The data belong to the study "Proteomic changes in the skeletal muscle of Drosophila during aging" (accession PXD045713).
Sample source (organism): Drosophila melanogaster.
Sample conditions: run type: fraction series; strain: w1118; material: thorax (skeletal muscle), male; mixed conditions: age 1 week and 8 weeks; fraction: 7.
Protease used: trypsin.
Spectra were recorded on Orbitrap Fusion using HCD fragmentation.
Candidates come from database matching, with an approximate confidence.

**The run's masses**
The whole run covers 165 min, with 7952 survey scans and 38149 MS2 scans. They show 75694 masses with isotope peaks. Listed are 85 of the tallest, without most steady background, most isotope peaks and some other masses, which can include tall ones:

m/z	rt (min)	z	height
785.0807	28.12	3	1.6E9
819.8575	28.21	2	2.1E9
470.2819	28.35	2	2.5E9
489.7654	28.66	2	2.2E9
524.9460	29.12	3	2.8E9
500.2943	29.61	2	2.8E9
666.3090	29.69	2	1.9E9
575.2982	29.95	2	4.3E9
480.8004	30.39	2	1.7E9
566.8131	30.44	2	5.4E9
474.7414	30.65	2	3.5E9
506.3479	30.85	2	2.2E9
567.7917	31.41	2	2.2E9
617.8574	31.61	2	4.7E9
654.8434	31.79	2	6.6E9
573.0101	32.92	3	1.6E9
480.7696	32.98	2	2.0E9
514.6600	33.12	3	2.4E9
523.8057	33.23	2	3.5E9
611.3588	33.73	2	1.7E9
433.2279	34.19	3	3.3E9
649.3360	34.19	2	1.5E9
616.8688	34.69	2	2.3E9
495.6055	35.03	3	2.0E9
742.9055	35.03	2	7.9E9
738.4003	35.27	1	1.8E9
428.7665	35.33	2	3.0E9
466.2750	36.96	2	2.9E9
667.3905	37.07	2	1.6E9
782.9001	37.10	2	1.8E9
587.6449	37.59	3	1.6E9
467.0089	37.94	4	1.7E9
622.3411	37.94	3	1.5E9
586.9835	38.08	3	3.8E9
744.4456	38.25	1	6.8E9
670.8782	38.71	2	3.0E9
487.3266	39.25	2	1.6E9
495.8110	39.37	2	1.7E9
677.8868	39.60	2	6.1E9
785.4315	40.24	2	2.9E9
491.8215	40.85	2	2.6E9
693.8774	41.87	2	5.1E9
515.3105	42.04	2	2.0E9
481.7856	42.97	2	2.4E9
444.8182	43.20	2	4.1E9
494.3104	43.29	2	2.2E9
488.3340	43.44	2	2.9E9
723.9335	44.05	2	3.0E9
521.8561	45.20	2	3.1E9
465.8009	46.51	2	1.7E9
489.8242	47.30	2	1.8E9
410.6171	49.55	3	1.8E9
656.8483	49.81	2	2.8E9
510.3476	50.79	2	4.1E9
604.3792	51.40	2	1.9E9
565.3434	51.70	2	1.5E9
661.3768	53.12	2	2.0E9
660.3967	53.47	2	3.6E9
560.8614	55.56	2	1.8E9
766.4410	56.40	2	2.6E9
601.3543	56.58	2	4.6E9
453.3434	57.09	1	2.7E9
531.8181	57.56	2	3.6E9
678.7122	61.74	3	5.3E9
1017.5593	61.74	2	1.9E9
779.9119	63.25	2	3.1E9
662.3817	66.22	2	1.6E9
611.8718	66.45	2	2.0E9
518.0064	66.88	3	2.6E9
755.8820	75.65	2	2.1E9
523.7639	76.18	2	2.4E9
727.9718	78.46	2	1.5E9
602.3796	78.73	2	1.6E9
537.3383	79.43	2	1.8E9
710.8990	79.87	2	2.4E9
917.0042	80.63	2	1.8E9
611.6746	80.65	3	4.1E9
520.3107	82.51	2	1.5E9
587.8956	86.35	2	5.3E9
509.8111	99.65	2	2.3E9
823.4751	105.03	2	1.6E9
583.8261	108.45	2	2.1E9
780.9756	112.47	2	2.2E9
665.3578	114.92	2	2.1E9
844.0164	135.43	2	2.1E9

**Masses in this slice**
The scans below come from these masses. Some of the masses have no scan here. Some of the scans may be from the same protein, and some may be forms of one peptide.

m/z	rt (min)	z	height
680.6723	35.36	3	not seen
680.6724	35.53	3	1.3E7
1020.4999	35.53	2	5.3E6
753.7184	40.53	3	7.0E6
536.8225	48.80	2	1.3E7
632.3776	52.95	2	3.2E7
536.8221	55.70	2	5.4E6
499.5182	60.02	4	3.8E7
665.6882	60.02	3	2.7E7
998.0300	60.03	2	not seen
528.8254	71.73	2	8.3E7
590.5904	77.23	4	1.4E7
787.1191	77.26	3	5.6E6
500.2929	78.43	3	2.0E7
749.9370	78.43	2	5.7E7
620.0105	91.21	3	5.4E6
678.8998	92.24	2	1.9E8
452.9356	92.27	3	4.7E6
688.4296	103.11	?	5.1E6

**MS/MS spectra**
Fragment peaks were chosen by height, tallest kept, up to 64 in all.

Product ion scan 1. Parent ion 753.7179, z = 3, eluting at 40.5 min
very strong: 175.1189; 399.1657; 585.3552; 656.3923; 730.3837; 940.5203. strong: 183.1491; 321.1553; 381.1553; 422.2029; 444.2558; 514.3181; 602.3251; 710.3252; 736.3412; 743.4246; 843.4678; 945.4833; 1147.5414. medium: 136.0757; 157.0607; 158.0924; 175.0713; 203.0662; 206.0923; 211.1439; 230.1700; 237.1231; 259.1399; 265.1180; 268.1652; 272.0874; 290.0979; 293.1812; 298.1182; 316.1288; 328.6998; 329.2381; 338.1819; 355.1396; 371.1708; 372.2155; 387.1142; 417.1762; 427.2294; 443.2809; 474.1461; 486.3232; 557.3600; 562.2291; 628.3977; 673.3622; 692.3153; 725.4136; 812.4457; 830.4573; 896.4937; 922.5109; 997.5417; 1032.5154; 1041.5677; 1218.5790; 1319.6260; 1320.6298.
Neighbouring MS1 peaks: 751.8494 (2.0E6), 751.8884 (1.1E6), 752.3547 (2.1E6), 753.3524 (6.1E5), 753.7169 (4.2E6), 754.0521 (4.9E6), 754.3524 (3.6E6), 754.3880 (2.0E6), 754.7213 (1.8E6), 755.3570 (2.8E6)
Assignments:
- 175.1189: y1
- 444.2558: y4
- 602.3251: y6
- 673.3622: y7
- 730.3837: y8
- 843.4678: y9
- 940.5203: y10
- 1041.5677: y11
- 329.2381: b1
- 443.2809: b2
- 514.3181: b3
- 585.3552: b4
- 656.3923: b5
- 743.4246: b6
- 830.4573: b7
- 945.4833: b8
- 1032.5154: b9
- 1147.5414: b10
- 1218.5790: b11
- 1319.6260: b12
- 158.0924: y1-17
- 259.1399: y2-17
- 427.2294: y4-17
- 922.5109: y10-18
- 725.4136: b6-18
- 812.4457: b7-18
- 486.3232: a3
- 557.3600: a4
- 628.3977: a5
- 157.0607: internal SS-18
- 175.0713: internal SS
- 183.1491: internal PI-28
- 203.0662: internal SD
- 211.1439: internal PI
- 268.1652: internal PIG
- 272.0874: internal SSD-18
- 290.0979: internal SSD
- 230.1700: intact tag
- 1320.6298: b12 isotope
Proposed peptides:
  [TMT6plex]-VNAAASSDSDATPIGAGTPATR (99%)

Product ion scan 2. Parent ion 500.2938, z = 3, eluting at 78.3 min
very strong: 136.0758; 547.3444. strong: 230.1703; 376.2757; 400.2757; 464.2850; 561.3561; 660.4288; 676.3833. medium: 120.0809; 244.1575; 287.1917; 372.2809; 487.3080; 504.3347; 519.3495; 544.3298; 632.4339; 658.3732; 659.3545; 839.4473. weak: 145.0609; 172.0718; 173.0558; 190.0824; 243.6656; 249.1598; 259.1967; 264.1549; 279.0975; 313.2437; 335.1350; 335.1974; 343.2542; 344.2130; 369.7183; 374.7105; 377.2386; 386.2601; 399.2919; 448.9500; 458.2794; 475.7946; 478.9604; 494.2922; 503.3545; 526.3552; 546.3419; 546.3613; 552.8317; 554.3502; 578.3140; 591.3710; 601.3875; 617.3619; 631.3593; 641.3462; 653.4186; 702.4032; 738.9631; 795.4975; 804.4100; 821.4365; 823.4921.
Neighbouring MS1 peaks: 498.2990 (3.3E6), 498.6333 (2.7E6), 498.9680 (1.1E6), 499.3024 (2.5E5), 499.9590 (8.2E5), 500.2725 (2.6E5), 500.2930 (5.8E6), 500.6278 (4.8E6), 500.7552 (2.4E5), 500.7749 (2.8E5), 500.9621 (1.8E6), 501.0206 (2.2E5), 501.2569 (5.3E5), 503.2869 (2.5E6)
Assignments:
- 376.2757: y1
- 504.3347: y2
- 561.3561: y3
- 676.3833: y4
- 839.4473: y5
- 287.1917: b1
- 400.2757: b2
- 547.3444: b3
- 660.4288: b4
- 823.4921: b5
- 487.3080: y2-17
- 244.1575: y2-17^2+
- 544.3298: y3-17
- 658.3732: y4-18
- 659.3545: y4-17
- 821.4365: y5-18
- 259.1967: a1
- 372.2809: a2
- 519.3495: a3
- 632.4339: a4
- 795.4975: a5
- 494.2922: parent-18^3+
- 145.0609: internal DG-28
- 173.0558: internal DG
- 279.0975: internal YD
- 120.0809: imm F
- 136.0758: imm Y
- 230.1703: intact tag
Proposed peptides:
  [TMT6plex]-GIFLYDGQK[TMT6plex] (99%)

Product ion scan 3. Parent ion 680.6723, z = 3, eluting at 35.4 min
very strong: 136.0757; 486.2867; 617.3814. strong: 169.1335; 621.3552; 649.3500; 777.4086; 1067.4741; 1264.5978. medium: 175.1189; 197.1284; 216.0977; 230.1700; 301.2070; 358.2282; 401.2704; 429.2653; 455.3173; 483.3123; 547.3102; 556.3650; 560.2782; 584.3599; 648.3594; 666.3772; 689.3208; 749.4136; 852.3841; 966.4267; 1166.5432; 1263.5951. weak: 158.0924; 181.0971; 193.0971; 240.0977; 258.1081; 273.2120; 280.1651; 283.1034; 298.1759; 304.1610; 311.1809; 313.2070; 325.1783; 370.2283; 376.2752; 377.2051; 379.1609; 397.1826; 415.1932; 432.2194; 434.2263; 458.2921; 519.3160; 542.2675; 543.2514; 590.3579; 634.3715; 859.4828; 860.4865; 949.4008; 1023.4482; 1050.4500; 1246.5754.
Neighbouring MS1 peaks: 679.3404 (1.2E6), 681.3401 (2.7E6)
Assignments:
- 175.1189: y1
- 304.1610: y2
- 432.2194: y3
- 560.2782: y4
- 689.3208: y5
- 852.3841: y6
- 966.4267: y7
- 1067.4741: y8
- 1166.5432: y9
- 1263.5951: y10
- 301.2070: b1
- 358.2282: b2
- 429.2653: b3
- 486.2867: b4
- 649.3500: b5
- 777.4086: b6
- 158.0924: y1-17
- 415.1932: y3-17
- 542.2675: y4-18
- 543.2514: y4-17
- 949.4008: y7-17
- 1050.4500: y8-17
- 1246.5754: y10-17
- 273.2120: a1
- 401.2704: a3
- 458.2921: a4
- 621.3552: a5
- 749.4136: a6
- 169.1335: internal PV-28
- 197.1284: internal PV
- 216.0977: internal TN
- 240.0977: internal EQ-18
- 258.1081: internal EQ
- 280.1651: internal PVT-18
- 298.1759: internal PVT
- 379.1609: internal TNY
- 136.0757: imm Y
- 230.1700: intact tag
- 1264.5978: y10 isotope
Proposed peptides:
  [TMT6plex]-AGAGYQPVTNYEQQER (99%)

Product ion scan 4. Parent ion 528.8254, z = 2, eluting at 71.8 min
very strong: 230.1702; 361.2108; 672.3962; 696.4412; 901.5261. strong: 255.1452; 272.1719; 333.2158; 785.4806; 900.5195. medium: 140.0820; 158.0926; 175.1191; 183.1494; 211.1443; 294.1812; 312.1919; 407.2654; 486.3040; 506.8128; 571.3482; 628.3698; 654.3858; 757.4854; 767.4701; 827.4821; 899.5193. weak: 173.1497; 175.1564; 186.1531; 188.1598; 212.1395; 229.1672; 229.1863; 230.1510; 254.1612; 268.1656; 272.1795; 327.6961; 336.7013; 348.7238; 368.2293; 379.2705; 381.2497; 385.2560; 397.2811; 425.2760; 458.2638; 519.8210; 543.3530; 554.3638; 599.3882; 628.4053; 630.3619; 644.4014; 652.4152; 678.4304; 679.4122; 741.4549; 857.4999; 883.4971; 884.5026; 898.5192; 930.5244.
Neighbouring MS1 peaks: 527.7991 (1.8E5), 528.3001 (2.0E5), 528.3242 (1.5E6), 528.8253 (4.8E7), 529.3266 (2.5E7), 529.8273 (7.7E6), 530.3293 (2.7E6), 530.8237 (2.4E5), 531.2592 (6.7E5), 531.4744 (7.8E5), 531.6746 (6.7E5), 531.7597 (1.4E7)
Assignments:
- 175.1191: y1
- 272.1719: y2
- 385.2560: y3
- 486.3040: y4
- 599.3882: y5
- 696.4412: y6
- 348.7238: y6^2+
- 361.2108: b1
- 458.2638: b2
- 571.3482: b3
- 672.3962: b4
- 785.4806: b5
- 158.0926: y1-17
- 254.1612: y2-18
- 255.1452: y2-17
- 368.2293: y3-17
- 678.4304: y6-18
- 679.4122: y6-17
- 654.3858: b4-18
- 767.4701: b5-18
- 333.2158: a1
- 543.3530: a3
- 644.4014: a4
- 757.4854: a5
- 519.8210: parent-18^2+
- 183.1494: internal PI-28
- 211.1443: internal PI
- 294.1812: internal PIT-18
- 312.1919: internal PIT
- 425.2760: internal PITI
- 230.1702: intact tag
Proposed peptides:
  [TMT6plex]-MPITIPR (99%)

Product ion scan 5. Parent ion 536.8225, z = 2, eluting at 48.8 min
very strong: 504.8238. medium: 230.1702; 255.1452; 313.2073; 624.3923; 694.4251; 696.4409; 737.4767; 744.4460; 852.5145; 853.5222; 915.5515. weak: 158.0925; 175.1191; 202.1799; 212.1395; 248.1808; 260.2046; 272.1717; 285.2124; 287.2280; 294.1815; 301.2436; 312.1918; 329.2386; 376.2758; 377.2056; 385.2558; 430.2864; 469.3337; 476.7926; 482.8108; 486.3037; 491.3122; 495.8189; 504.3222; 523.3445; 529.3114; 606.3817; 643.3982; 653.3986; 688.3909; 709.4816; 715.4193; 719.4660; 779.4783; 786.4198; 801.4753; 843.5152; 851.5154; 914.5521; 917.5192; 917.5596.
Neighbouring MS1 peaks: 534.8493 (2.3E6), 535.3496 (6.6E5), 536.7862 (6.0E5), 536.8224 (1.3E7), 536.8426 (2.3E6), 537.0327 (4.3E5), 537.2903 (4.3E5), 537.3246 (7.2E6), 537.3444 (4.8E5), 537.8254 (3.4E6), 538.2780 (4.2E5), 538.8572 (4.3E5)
Compared with scan 4, the neutral mass is about 15.99 Da heavier. Shared peaks include that scan's y1, y2, y3, y4 and y6. Moved by the same mass: that scan's b1 to 377.2056, b4 to 688.3909, b5 to 801.4753.
Assignments:
- 175.1191: y1
- 272.1717: y2
- 385.2558: y3
- 486.3037: y4
- 696.4409: y6
- 377.2056: b1
- 688.3909: b4
- 801.4753: b5
- 158.0925: y1-17
- 255.1452: y2-17
- 523.3445: b3-64
- 624.3923: b4-64
- 737.4767: b5-64
- 504.8238: parent-64^2+
- 230.1702: intact tag
Proposed peptides:
  [TMT6plex]-M[Oxidation]PITIPR (99%)

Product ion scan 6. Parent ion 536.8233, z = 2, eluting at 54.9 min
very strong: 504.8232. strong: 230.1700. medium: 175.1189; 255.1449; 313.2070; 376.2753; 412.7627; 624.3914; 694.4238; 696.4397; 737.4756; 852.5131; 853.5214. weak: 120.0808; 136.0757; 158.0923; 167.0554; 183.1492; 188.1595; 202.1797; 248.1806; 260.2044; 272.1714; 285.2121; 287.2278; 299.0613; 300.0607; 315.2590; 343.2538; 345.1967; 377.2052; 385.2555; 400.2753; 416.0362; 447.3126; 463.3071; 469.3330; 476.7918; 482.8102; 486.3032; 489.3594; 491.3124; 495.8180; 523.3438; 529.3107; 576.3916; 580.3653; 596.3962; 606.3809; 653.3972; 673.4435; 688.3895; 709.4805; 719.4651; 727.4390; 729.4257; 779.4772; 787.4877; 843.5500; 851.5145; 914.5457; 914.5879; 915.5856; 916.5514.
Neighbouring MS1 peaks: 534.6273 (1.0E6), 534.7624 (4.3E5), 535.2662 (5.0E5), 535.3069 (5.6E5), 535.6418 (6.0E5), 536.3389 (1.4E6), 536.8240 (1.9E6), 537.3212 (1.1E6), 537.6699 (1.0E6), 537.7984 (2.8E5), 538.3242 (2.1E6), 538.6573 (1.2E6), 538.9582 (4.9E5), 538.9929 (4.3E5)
The same precursor as scan 5, but 6 min later. Recurring here: that scan's b1, b4, y1, y2, y3, y4 and y6.
Assignments:
- 175.1189: y1
- 272.1714: y2
- 385.2555: y3
- 486.3032: y4
- 696.4397: y6
- 377.2052: b1
- 688.3895: b4
- 158.0923: y1-17
- 255.1449: y2-17
- 523.3438: b3-64
- 624.3914: b4-64
- 737.4756: b5-64
- 504.8232: parent-64^2+
- 230.1700: intact tag
Proposed peptides:
  [TMT6plex]-M[Oxidation]PITIPR (90%)

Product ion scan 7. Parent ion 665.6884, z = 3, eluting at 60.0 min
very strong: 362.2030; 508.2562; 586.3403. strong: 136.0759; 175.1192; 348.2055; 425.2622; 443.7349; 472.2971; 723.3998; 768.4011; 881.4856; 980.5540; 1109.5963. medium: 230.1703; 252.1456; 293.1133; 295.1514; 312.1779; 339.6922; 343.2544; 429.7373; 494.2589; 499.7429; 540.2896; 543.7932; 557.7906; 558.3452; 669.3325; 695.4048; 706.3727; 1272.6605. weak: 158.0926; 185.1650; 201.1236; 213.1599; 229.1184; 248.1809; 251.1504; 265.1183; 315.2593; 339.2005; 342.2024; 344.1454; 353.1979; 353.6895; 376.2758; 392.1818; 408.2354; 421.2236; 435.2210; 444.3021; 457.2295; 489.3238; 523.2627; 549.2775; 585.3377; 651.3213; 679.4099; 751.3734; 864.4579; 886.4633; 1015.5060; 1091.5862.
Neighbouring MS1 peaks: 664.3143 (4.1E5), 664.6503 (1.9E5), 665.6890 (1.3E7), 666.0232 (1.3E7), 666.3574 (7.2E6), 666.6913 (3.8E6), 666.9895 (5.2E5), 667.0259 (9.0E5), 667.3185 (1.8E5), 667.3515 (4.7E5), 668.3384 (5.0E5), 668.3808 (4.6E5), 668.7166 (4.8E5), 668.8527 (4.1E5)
Assignments:
- 175.1192: y1
- 312.1779: y2
- 425.2622: y3
- 540.2896: y4
- 669.3325: y5
- 768.4011: y6
- 881.4856: y7
- 980.5540: y8
- 1109.5963: y9
- 1272.6605: y10
- 343.2544: b1
- 472.2971: b2
- 586.3403: b3
- 723.3998: b4
- 362.2030: b4^2+
- 886.4633: b5
- 443.7349: b5^2+
- 1015.5060: b6
- 508.2562: b6^2+
- 557.7906: b7^2+
- 158.0926: y1-17
- 295.1514: y2-17
- 408.2354: y3-17
- 523.2627: y4-17
- 651.3213: y5-18
- 751.3734: y6-17
- 864.4579: y7-17
- 1091.5862: y9-18
- 706.3727: b4-17
- 353.1979: b4-18^2+
- 353.6895: b4-17^2+
- 435.2210: b5-17^2+
- 499.7429: b6-17^2+
- 549.2775: b7-17^2+
- 315.2593: a1
- 444.3021: a2
- 558.3452: a3
- 695.4048: a4
- 185.1650: internal VI-28
- 201.1236: internal EV-28
- 213.1599: internal VI
- 229.1184: internal EV
- 251.1504: internal IH
- 265.1183: internal YE-28
- 293.1133: internal YE
- 342.2024: internal EVI
- 344.1454: internal VED
- 392.1818: internal YEV
- 457.2295: internal IVED
- 136.0759: imm Y
- 230.1703: intact tag
Proposed peptides:
  [TMT6plex]-LENHYEVIVEDIHR (99%)

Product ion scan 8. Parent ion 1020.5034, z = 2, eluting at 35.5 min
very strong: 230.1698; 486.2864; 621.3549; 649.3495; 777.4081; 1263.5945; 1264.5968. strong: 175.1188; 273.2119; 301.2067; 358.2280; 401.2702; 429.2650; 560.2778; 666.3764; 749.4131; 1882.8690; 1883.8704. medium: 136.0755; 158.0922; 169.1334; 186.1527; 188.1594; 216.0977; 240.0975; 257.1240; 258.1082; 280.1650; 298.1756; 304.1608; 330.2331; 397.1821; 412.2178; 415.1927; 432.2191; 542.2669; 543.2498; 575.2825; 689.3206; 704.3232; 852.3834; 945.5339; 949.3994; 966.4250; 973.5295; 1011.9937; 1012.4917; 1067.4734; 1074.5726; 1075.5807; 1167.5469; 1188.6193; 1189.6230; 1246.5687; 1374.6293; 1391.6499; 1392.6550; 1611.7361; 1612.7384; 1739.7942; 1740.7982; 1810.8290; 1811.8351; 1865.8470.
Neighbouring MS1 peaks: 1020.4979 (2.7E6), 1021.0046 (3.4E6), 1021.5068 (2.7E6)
The same neutral mass as scan 3, at another charge and at about the same time. Shared peaks include that scan's y2, y3, y4, y5, y6, y7, y8 and y10.
Assignments:
- 175.1188: y1
- 304.1608: y2
- 432.2191: y3
- 560.2778: y4
- 689.3206: y5
- 852.3834: y6
- 966.4250: y7
- 1067.4734: y8
- 1263.5945: y10
- 1391.6499: y11
- 1611.7361: y13
- 1739.7942: y15
- 301.2067: b1
- 358.2280: b2
- 429.2650: b3
- 486.2864: b4
- 649.3495: b5
- 777.4081: b6
- 973.5295: b8
- 1074.5726: b9
- 1188.6193: b10
- 158.0922: y1-17
- 415.1927: y3-17
- 542.2669: y4-18
- 543.2498: y4-17
- 949.3994: y7-17
- 1246.5687: y10-17
- 1374.6293: y11-17
- 273.2119: a1
- 330.2331: a2
- 401.2702: a3
- 621.3549: a5
- 749.4131: a6
- 945.5339: a8
- 1011.9937: parent-17^2+
- 216.0977: internal TN
- 240.0975: internal EQ-18
- 257.1240: internal QQ
- 258.1082: internal EQ
- 280.1650: internal PVT-18
- 298.1756: internal PVT
- 412.2178: internal PVTN
- 575.2825: internal PVTNY
- 704.3232: internal PVTNYE
- 136.0755: imm Y
- 230.1698: intact tag
- 1012.4917: parent-17^2+ isotope
- 1075.5807: b9 isotope
- 1189.6230: b10 isotope
- 1264.5968: y10 isotope
- 1392.6550: y11 isotope
- 1740.7982: y15 isotope
Proposed peptides:
  [TMT6plex]-AGAGYQPVTNYEQQER (99%)

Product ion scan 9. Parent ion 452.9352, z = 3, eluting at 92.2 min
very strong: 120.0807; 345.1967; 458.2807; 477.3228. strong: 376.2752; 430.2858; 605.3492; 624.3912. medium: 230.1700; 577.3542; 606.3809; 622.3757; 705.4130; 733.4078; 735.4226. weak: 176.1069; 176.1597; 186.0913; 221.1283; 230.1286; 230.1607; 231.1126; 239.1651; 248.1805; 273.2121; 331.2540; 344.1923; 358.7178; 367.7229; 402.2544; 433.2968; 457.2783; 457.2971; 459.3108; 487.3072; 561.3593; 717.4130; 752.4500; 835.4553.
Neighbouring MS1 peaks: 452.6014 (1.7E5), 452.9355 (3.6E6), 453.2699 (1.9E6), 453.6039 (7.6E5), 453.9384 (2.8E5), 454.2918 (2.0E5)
Assignments:
- 376.2752: y1
- 477.3228: y2
- 239.1651: y2^2+
- 624.3912: y3
- 752.4500: y4
- 345.1967: b1
- 458.2807: b2
- 605.3492: b3
- 733.4078: b4
- 459.3108: y2-18
- 230.1607: y2-18^2+
- 606.3809: y3-18
- 735.4226: y4-17
- 367.7229: y4-18^2+
- 430.2858: a2
- 577.3542: a3
- 705.4130: a4
- 120.0807: imm F
- 230.1700: intact tag
Proposed peptides:
  [TMT6plex]-DLFQFTK[TMT6plex] (99%)

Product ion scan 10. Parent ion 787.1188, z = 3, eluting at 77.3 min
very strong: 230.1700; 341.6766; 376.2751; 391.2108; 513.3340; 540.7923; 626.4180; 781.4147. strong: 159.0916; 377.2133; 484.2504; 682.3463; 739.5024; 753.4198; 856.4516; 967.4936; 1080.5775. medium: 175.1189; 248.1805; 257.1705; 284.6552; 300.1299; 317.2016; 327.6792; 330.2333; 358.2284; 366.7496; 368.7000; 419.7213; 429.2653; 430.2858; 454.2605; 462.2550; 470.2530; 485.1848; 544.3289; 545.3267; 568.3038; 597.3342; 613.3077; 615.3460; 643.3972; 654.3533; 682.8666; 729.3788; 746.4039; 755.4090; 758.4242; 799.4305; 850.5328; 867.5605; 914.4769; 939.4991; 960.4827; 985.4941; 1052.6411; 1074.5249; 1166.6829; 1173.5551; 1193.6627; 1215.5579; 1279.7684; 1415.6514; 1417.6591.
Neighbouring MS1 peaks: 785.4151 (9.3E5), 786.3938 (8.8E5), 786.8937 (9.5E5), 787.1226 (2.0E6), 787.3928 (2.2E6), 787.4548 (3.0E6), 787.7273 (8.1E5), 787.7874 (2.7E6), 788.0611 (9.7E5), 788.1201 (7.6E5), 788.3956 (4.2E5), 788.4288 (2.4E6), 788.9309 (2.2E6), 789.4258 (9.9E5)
Assignments:
- 376.2751: y1
- 513.3340: y2
- 257.1705: y2^2+
- 626.4180: y3
- 739.5024: y4
- 867.5605: y5
- 1052.6411: y7
- 1166.6829: y8
- 1279.7684: y9
- 317.2016: b1
- 454.2605: b2
- 568.3038: b3
- 284.6552: b3^2+
- 682.3463: b4
- 341.6766: b4^2+
- 781.4147: b5
- 391.2108: b5^2+
- 967.4936: b6
- 484.2504: b6^2+
- 1080.5775: b7
- 540.7923: b7^2+
- 1193.6627: b8
- 597.3342: b8^2+
- 654.3533: b9^2+
- 682.8666: b10^2+
- 850.5328: y5-17
- 753.4198: a5
- 939.4991: a6
- 300.1299: internal NGQ
- 159.0916: imm W
- 230.1700: intact tag
Proposed peptides:
  [TMT6plex]-SHNNVWLLNGQQILHK[TMT6plex] (99%)
Likely interfering peptide: [TMT6plex]-SINVDSDNLGMEGPSPLTER (3+), giving y1 175.1189, b2 430.2858, b3 544.3289, y5 615.3460, b4 643.3972, b5 758.4242, y7 799.4305, y8 856.4516, b7 960.4827, y9 985.4941, b8 1074.5249, y11 1173.5551

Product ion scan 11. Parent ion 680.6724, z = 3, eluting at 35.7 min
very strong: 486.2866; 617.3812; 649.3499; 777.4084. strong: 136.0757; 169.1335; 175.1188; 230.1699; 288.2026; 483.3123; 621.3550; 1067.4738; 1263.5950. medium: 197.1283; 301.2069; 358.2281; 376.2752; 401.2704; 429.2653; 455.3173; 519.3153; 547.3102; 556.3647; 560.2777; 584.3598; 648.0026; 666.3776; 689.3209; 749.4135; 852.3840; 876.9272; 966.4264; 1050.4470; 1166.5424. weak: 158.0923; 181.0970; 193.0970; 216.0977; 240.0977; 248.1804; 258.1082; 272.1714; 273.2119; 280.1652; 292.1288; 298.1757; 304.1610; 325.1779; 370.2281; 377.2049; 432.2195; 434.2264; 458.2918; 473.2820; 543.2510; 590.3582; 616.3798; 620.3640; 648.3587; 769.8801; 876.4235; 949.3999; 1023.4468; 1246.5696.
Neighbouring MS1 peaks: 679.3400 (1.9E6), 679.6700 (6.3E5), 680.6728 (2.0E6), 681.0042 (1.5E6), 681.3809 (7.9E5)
The same precursor as scan 3 and at about the same time. Recurring here: that scan's y3, y4, y5, y6, y7, y8, y9 and y10.
Assignments:
- 175.1188: y1
- 304.1610: y2
- 432.2195: y3
- 560.2777: y4
- 689.3209: y5
- 852.3840: y6
- 966.4264: y7
- 1067.4738: y8
- 1166.5424: y9
- 1263.5950: y10
- 301.2069: b1
- 358.2281: b2
- 429.2653: b3
- 486.2866: b4
- 649.3499: b5
- 777.4084: b6
- 158.0923: y1-17
- 543.2510: y4-17
- 949.3999: y7-17
- 1050.4470: y8-17
- 1246.5696: y10-17
- 273.2119: a1
- 401.2704: a3
- 458.2918: a4
- 621.3550: a5
- 749.4135: a6
- 169.1335: internal PV-28
- 197.1283: internal PV
- 216.0977: internal TN
- 240.0977: internal EQ-18
- 258.1082: internal EQ
- 280.1652: internal PVT-18
- 292.1288: internal YQ
- 298.1757: internal PVT
- 136.0757: imm Y
- 230.1699: intact tag
Proposed peptides:
  [TMT6plex]-AGAGYQPVTNYEQQER (99%)

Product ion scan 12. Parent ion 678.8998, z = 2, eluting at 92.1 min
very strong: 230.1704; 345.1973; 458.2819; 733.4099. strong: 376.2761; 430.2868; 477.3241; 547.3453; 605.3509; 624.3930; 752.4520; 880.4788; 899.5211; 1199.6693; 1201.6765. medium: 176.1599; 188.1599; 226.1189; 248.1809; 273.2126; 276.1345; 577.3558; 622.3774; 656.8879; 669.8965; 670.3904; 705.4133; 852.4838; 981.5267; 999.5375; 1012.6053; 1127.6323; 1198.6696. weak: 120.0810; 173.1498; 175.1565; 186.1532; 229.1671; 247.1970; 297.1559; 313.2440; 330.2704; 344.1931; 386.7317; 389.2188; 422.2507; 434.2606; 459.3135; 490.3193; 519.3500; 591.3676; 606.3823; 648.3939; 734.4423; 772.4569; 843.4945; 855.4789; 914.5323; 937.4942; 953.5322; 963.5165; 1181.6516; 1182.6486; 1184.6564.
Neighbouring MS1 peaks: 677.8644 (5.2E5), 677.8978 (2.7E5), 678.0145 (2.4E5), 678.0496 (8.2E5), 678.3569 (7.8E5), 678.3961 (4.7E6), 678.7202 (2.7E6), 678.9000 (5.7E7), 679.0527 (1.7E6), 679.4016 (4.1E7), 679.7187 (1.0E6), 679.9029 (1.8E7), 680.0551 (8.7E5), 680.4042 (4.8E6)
Same neutral mass as scan 9, in a different charge state and at about the same time. Shared peaks include that scan's b1, b2, b3, b4, y1, y2, y3 and y4.
Assignments:
- 376.2761: y1
- 477.3241: y2
- 624.3930: y3
- 752.4520: y4
- 899.5211: y5
- 1012.6053: y6
- 345.1973: b1
- 458.2819: b2
- 605.3509: b3
- 733.4099: b4
- 880.4788: b5
- 981.5267: b6
- 459.3135: y2-18
- 606.3823: y3-18
- 734.4423: y4-18
- 963.5165: b6-18
- 430.2868: a2
- 577.3558: a3
- 852.4838: a5
- 953.5322: a6
- 669.8965: parent-18^2+
- 670.3904: parent-17^2+
- 276.1345: internal FQ
- 389.2188: internal LFQ
- 120.0810: imm F
- 230.1704: intact tag
Proposed peptides:
  [TMT6plex]-DLFQFTK[TMT6plex] (99%)
Likely interfering peptide: [TMT6plex]-FGIPQAAIDSVNTNK[TMT6plex] (3+), giving b2 434.2606, y2 490.3193, b3 547.3453, y3 591.3676, y4 705.4133, b5 772.4569, b6 843.4945, b7 914.5323

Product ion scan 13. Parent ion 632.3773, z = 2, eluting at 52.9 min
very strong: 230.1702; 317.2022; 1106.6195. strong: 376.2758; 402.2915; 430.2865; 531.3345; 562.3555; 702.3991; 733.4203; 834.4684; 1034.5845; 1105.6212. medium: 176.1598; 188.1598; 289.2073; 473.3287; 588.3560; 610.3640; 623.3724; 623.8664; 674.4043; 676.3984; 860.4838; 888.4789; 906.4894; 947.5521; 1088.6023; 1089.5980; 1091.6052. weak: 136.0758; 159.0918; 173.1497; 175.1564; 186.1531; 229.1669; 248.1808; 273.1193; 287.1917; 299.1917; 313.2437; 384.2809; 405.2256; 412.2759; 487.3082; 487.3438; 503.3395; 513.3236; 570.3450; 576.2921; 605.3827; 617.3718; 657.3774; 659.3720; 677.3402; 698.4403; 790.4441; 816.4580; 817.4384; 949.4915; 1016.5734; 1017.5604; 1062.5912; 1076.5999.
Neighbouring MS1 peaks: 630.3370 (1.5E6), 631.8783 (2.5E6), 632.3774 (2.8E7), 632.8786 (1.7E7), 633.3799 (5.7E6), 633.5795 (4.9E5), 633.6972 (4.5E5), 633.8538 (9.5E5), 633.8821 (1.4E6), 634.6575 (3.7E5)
Assignments:
- 376.2758: y1
- 562.3555: y2
- 676.3984: y3
- 733.4203: y4
- 834.4684: y5
- 947.5521: y6
- 317.2022: b1
- 430.2865: b2
- 531.3345: b3
- 588.3560: b4
- 702.3991: b5
- 888.4789: b6
- 659.3720: y3-17
- 816.4580: y5-18
- 817.4384: y5-17
- 412.2759: b2-18
- 513.3236: b3-18
- 570.3450: b4-18
- 289.2073: a1
- 402.2915: a2
- 503.3395: a3
- 674.4043: a5
- 860.4838: a6
- 623.3724: parent-18^2+
- 623.8664: parent-17^2+
- 273.1193: internal TGN
- 159.0918: imm W
- 230.1702: intact tag
Proposed peptides:
  [TMT6plex]-SITGNWK[TMT6plex] (99%)

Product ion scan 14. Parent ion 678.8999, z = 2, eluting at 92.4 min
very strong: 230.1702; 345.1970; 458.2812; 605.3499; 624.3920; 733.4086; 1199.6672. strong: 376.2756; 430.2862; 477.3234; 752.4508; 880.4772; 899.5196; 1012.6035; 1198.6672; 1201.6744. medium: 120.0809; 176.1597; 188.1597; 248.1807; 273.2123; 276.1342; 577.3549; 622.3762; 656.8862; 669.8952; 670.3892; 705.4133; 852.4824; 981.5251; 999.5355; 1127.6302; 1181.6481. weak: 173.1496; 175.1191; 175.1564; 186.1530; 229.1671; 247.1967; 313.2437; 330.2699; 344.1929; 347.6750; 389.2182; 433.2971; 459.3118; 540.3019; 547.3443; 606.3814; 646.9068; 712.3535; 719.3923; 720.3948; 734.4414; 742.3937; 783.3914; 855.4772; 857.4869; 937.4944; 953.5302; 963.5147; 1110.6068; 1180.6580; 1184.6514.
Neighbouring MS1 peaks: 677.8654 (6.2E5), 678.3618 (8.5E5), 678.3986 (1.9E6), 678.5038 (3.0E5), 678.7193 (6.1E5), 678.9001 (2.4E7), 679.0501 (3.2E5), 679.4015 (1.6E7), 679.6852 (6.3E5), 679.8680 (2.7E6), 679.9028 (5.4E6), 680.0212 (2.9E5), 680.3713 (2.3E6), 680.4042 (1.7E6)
The same precursor as scan 12 and at about the same time. Shared peaks include that scan's b5, b6, y1, y2, y3, y4, y5 and y6.
Assignments:
- 376.2756: y1
- 477.3234: y2
- 624.3920: y3
- 752.4508: y4
- 899.5196: y5
- 1012.6035: y6
- 345.1970: b1
- 458.2812: b2
- 605.3499: b3
- 733.4086: b4
- 880.4772: b5
- 981.5251: b6
- 459.3118: y2-18
- 606.3814: y3-18
- 734.4414: y4-18
- 963.5147: b6-18
- 430.2862: a2
- 577.3549: a3
- 705.4133: a4
- 852.4824: a5
- 953.5302: a6
- 669.8952: parent-18^2+
- 670.3892: parent-17^2+
- 276.1342: internal FQ
- 389.2182: internal LFQ
- 120.0809: imm F
- 230.1702: intact tag
Proposed peptides:
  [TMT6plex]-DLFQFTK[TMT6plex] (99%)

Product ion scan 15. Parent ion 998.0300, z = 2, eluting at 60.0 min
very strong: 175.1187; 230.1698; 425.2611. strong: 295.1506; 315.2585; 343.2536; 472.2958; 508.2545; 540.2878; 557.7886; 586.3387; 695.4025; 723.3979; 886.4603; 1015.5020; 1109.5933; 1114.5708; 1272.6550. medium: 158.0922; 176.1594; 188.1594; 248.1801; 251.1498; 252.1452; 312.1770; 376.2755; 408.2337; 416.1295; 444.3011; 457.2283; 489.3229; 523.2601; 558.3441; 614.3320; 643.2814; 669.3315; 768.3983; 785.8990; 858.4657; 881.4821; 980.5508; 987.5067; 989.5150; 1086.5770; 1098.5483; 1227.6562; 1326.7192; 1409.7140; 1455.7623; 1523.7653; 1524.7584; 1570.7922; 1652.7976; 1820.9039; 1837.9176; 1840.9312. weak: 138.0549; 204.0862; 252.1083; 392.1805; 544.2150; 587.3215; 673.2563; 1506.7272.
Same neutral mass as scan 7, in a different charge state and at about the same time. Recurring here: scan 7's y3, y4, y5, y6, y7, y8, y9 and y10.
Assignments:
- 175.1187: y1
- 312.1770: y2
- 425.2611: y3
- 540.2878: y4
- 669.3315: y5
- 768.3983: y6
- 881.4821: y7
- 980.5508: y8
- 1109.5933: y9
- 1272.6550: y10
- 1409.7140: y11
- 1523.7653: y12
- 1652.7976: y13
- 343.2536: b1
- 472.2958: b2
- 586.3387: b3
- 723.3979: b4
- 886.4603: b5
- 1015.5020: b6
- 1114.5708: b7
- 557.7886: b7^2+
- 1227.6562: b8
- 614.3320: b8^2+
- 1326.7192: b9
- 1455.7623: b10
- 1570.7922: b11
- 785.8990: b11^2+
- 158.0922: y1-17
- 295.1506: y2-17
- 408.2337: y3-17
- 523.2601: y4-17
- 1506.7272: y12-17
- 315.2585: a1
- 444.3011: a2
- 558.3441: a3
- 695.4025: a4
- 858.4657: a5
- 987.5067: a6
- 1086.5770: a7
- 989.5150: parent-17^2+
- 251.1498: internal IH
- 252.1083: internal NH
- 392.1805: internal YEV
- 457.2283: internal IVED
- 544.2150: internal ENHY
- 230.1698: intact tag
- 1524.7584: y12 isotope
Proposed peptides:
  [TMT6plex]-LENHYEVIVEDIHR (99%)

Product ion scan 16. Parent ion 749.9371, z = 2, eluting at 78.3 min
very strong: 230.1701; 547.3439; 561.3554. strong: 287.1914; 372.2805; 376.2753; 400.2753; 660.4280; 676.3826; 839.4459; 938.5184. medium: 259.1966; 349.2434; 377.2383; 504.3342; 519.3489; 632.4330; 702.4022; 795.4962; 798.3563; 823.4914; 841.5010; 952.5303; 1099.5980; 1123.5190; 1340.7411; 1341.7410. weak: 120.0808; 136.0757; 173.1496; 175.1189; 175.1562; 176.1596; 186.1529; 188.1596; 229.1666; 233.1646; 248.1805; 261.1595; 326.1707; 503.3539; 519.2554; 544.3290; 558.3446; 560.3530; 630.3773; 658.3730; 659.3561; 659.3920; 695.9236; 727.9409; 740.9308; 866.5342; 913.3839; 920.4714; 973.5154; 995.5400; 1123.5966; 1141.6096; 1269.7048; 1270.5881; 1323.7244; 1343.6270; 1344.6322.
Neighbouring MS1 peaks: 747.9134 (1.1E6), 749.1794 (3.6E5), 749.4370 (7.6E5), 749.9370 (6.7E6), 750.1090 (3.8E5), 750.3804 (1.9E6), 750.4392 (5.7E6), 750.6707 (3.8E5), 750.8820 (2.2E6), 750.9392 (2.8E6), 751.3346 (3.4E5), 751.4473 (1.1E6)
The same neutral mass as scan 2, at another charge and at about the same time. Recurring here: that scan's b3, b4, b5, y1, y2, y3, y4 and y5.
Assignments:
- 376.2753: y1
- 504.3342: y2
- 561.3554: y3
- 676.3826: y4
- 839.4459: y5
- 952.5303: y6
- 1099.5980: y7
- 287.1914: b1
- 400.2753: b2
- 547.3439: b3
- 660.4280: b4
- 823.4914: b5
- 938.5184: b6
- 995.5400: b7
- 1123.5966: b8
- 544.3290: y3-17
- 658.3730: y4-18
- 659.3561: y4-17
- 259.1966: a1
- 372.2805: a2
- 519.3489: a3
- 632.4330: a4
- 795.4962: a5
- 740.9308: parent-18^2+
- 233.1646: internal IF-28
- 261.1595: internal IF
- 120.0808: imm F
- 136.0757: imm Y
- 230.1701: intact tag
Proposed peptides:
  [TMT6plex]-GIFLYDGQK[TMT6plex] (99%)

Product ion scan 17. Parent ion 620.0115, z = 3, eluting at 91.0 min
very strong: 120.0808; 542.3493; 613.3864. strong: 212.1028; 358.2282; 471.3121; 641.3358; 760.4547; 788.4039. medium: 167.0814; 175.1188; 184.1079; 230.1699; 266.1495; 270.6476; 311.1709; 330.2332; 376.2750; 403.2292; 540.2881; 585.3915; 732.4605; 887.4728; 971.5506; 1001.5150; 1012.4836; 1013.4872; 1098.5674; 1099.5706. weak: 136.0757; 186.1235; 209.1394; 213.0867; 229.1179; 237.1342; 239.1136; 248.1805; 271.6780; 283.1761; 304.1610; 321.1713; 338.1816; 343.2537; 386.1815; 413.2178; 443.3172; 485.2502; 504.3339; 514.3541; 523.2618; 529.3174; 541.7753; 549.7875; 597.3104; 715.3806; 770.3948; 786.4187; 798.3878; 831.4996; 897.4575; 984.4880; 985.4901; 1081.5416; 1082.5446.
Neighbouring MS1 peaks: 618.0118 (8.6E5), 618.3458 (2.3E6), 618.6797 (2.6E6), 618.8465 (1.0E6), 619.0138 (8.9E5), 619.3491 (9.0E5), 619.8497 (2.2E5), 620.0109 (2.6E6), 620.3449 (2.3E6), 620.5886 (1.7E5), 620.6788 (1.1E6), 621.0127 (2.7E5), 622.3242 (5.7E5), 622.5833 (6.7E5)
Assignments:
- 175.1188: y1
- 304.1610: y2
- 403.2292: y3
- 540.2881: y4
- 270.6476: y4^2+
- 641.3358: y5
- 321.1713: y5^2+
- 788.4039: y6
- 887.4728: y7
- 1001.5150: y8
- 1098.5674: y9
- 549.7875: y9^2+
- 358.2282: b1
- 471.3121: b2
- 542.3493: b3
- 613.3864: b4
- 760.4547: b5
- 971.5506: b7
- 523.2618: y4-17
- 770.3948: y6-18
- 984.4880: y8-17
- 1081.5416: y9-17
- 330.2332: a1
- 443.3172: a2
- 514.3541: a3
- 585.3915: a4
- 732.4605: a5
- 184.1079: internal PN-28
- 209.1394: internal HV-28
- 212.1028: internal PN
- 229.1179: internal VE
- 237.1342: internal HV
- 239.1136: internal TH
- 311.1709: internal PNV
- 338.1816: internal THV
- 386.1815: internal FTH
- 485.2502: internal VFTH
- 120.0808: imm F
- 230.1699: intact tag
- 985.4901: y8-17 isotope
- 1082.5446: y9-17 isotope
- 1099.5706: y9 isotope
Proposed peptides:
  [TMT6plex]-QLAAFPNVFTHVER (99%)

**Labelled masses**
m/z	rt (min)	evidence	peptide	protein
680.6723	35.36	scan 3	[TMT6plex]-AGAGYQPVTNYEQQER	Syn
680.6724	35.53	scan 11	[TMT6plex]-AGAGYQPVTNYEQQER	Syn
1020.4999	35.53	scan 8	[TMT6plex]-AGAGYQPVTNYEQQER	Syn
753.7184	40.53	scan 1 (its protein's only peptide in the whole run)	[TMT6plex]-VNAAASSDSDATPIGAGTPATR	WD repeat-containing protein 44 (Q8IMK1) (rests on one peptide)
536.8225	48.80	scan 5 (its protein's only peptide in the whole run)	[TMT6plex]-M[Oxidation]PITIPR	PPO2 (rests on one peptide)
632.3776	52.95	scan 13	[TMT6plex]-SITGNWK[TMT6plex]	Syn
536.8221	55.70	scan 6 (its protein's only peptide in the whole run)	[TMT6plex]-M[Oxidation]PITIPR	PPO2 (rests on one peptide)
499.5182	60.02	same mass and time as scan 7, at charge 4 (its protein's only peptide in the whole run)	[TMT6plex]-LENHYEVIVEDIHR	Ugt86Dd-RB (rests on one peptide)
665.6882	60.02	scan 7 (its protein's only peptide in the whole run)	[TMT6plex]-LENHYEVIVEDIHR	Ugt86Dd-RB (rests on one peptide)
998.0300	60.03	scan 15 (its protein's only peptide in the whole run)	[TMT6plex]-LENHYEVIVEDIHR	Ugt86Dd-RB (rests on one peptide)
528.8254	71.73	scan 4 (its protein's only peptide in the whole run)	[TMT6plex]-MPITIPR	PPO2 (rests on one peptide)
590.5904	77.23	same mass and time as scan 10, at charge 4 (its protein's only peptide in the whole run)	[TMT6plex]-SHNNVWLLNGQQILHK[TMT6plex]	GH27705p (Q8MSH1) (rests on one peptide)
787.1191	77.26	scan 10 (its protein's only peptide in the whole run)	[TMT6plex]-SHNNVWLLNGQQILHK[TMT6plex]	GH27705p (Q8MSH1) (rests on one peptide)
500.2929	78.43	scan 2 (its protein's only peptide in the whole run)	[TMT6plex]-GIFLYDGQK[TMT6plex]	Mtpalpha (rests on one peptide)
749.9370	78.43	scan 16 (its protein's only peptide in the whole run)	[TMT6plex]-GIFLYDGQK[TMT6plex]	Mtpalpha (rests on one peptide)
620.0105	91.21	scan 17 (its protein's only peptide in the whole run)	[TMT6plex]-QLAAFPNVFTHVER	how (rests on one peptide)
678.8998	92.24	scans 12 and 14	[TMT6plex]-DLFQFTK[TMT6plex]	Syn
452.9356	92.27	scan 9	[TMT6plex]-DLFQFTK[TMT6plex]	Syn
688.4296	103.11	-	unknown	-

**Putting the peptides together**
- Scans 3, 8, 9, 11, 12, 13 and 14: 3 peptides of Synapsin (Syn, Q24546). These scans cover residues 275-281, 352-358 and 678-693 of its 1025 residues.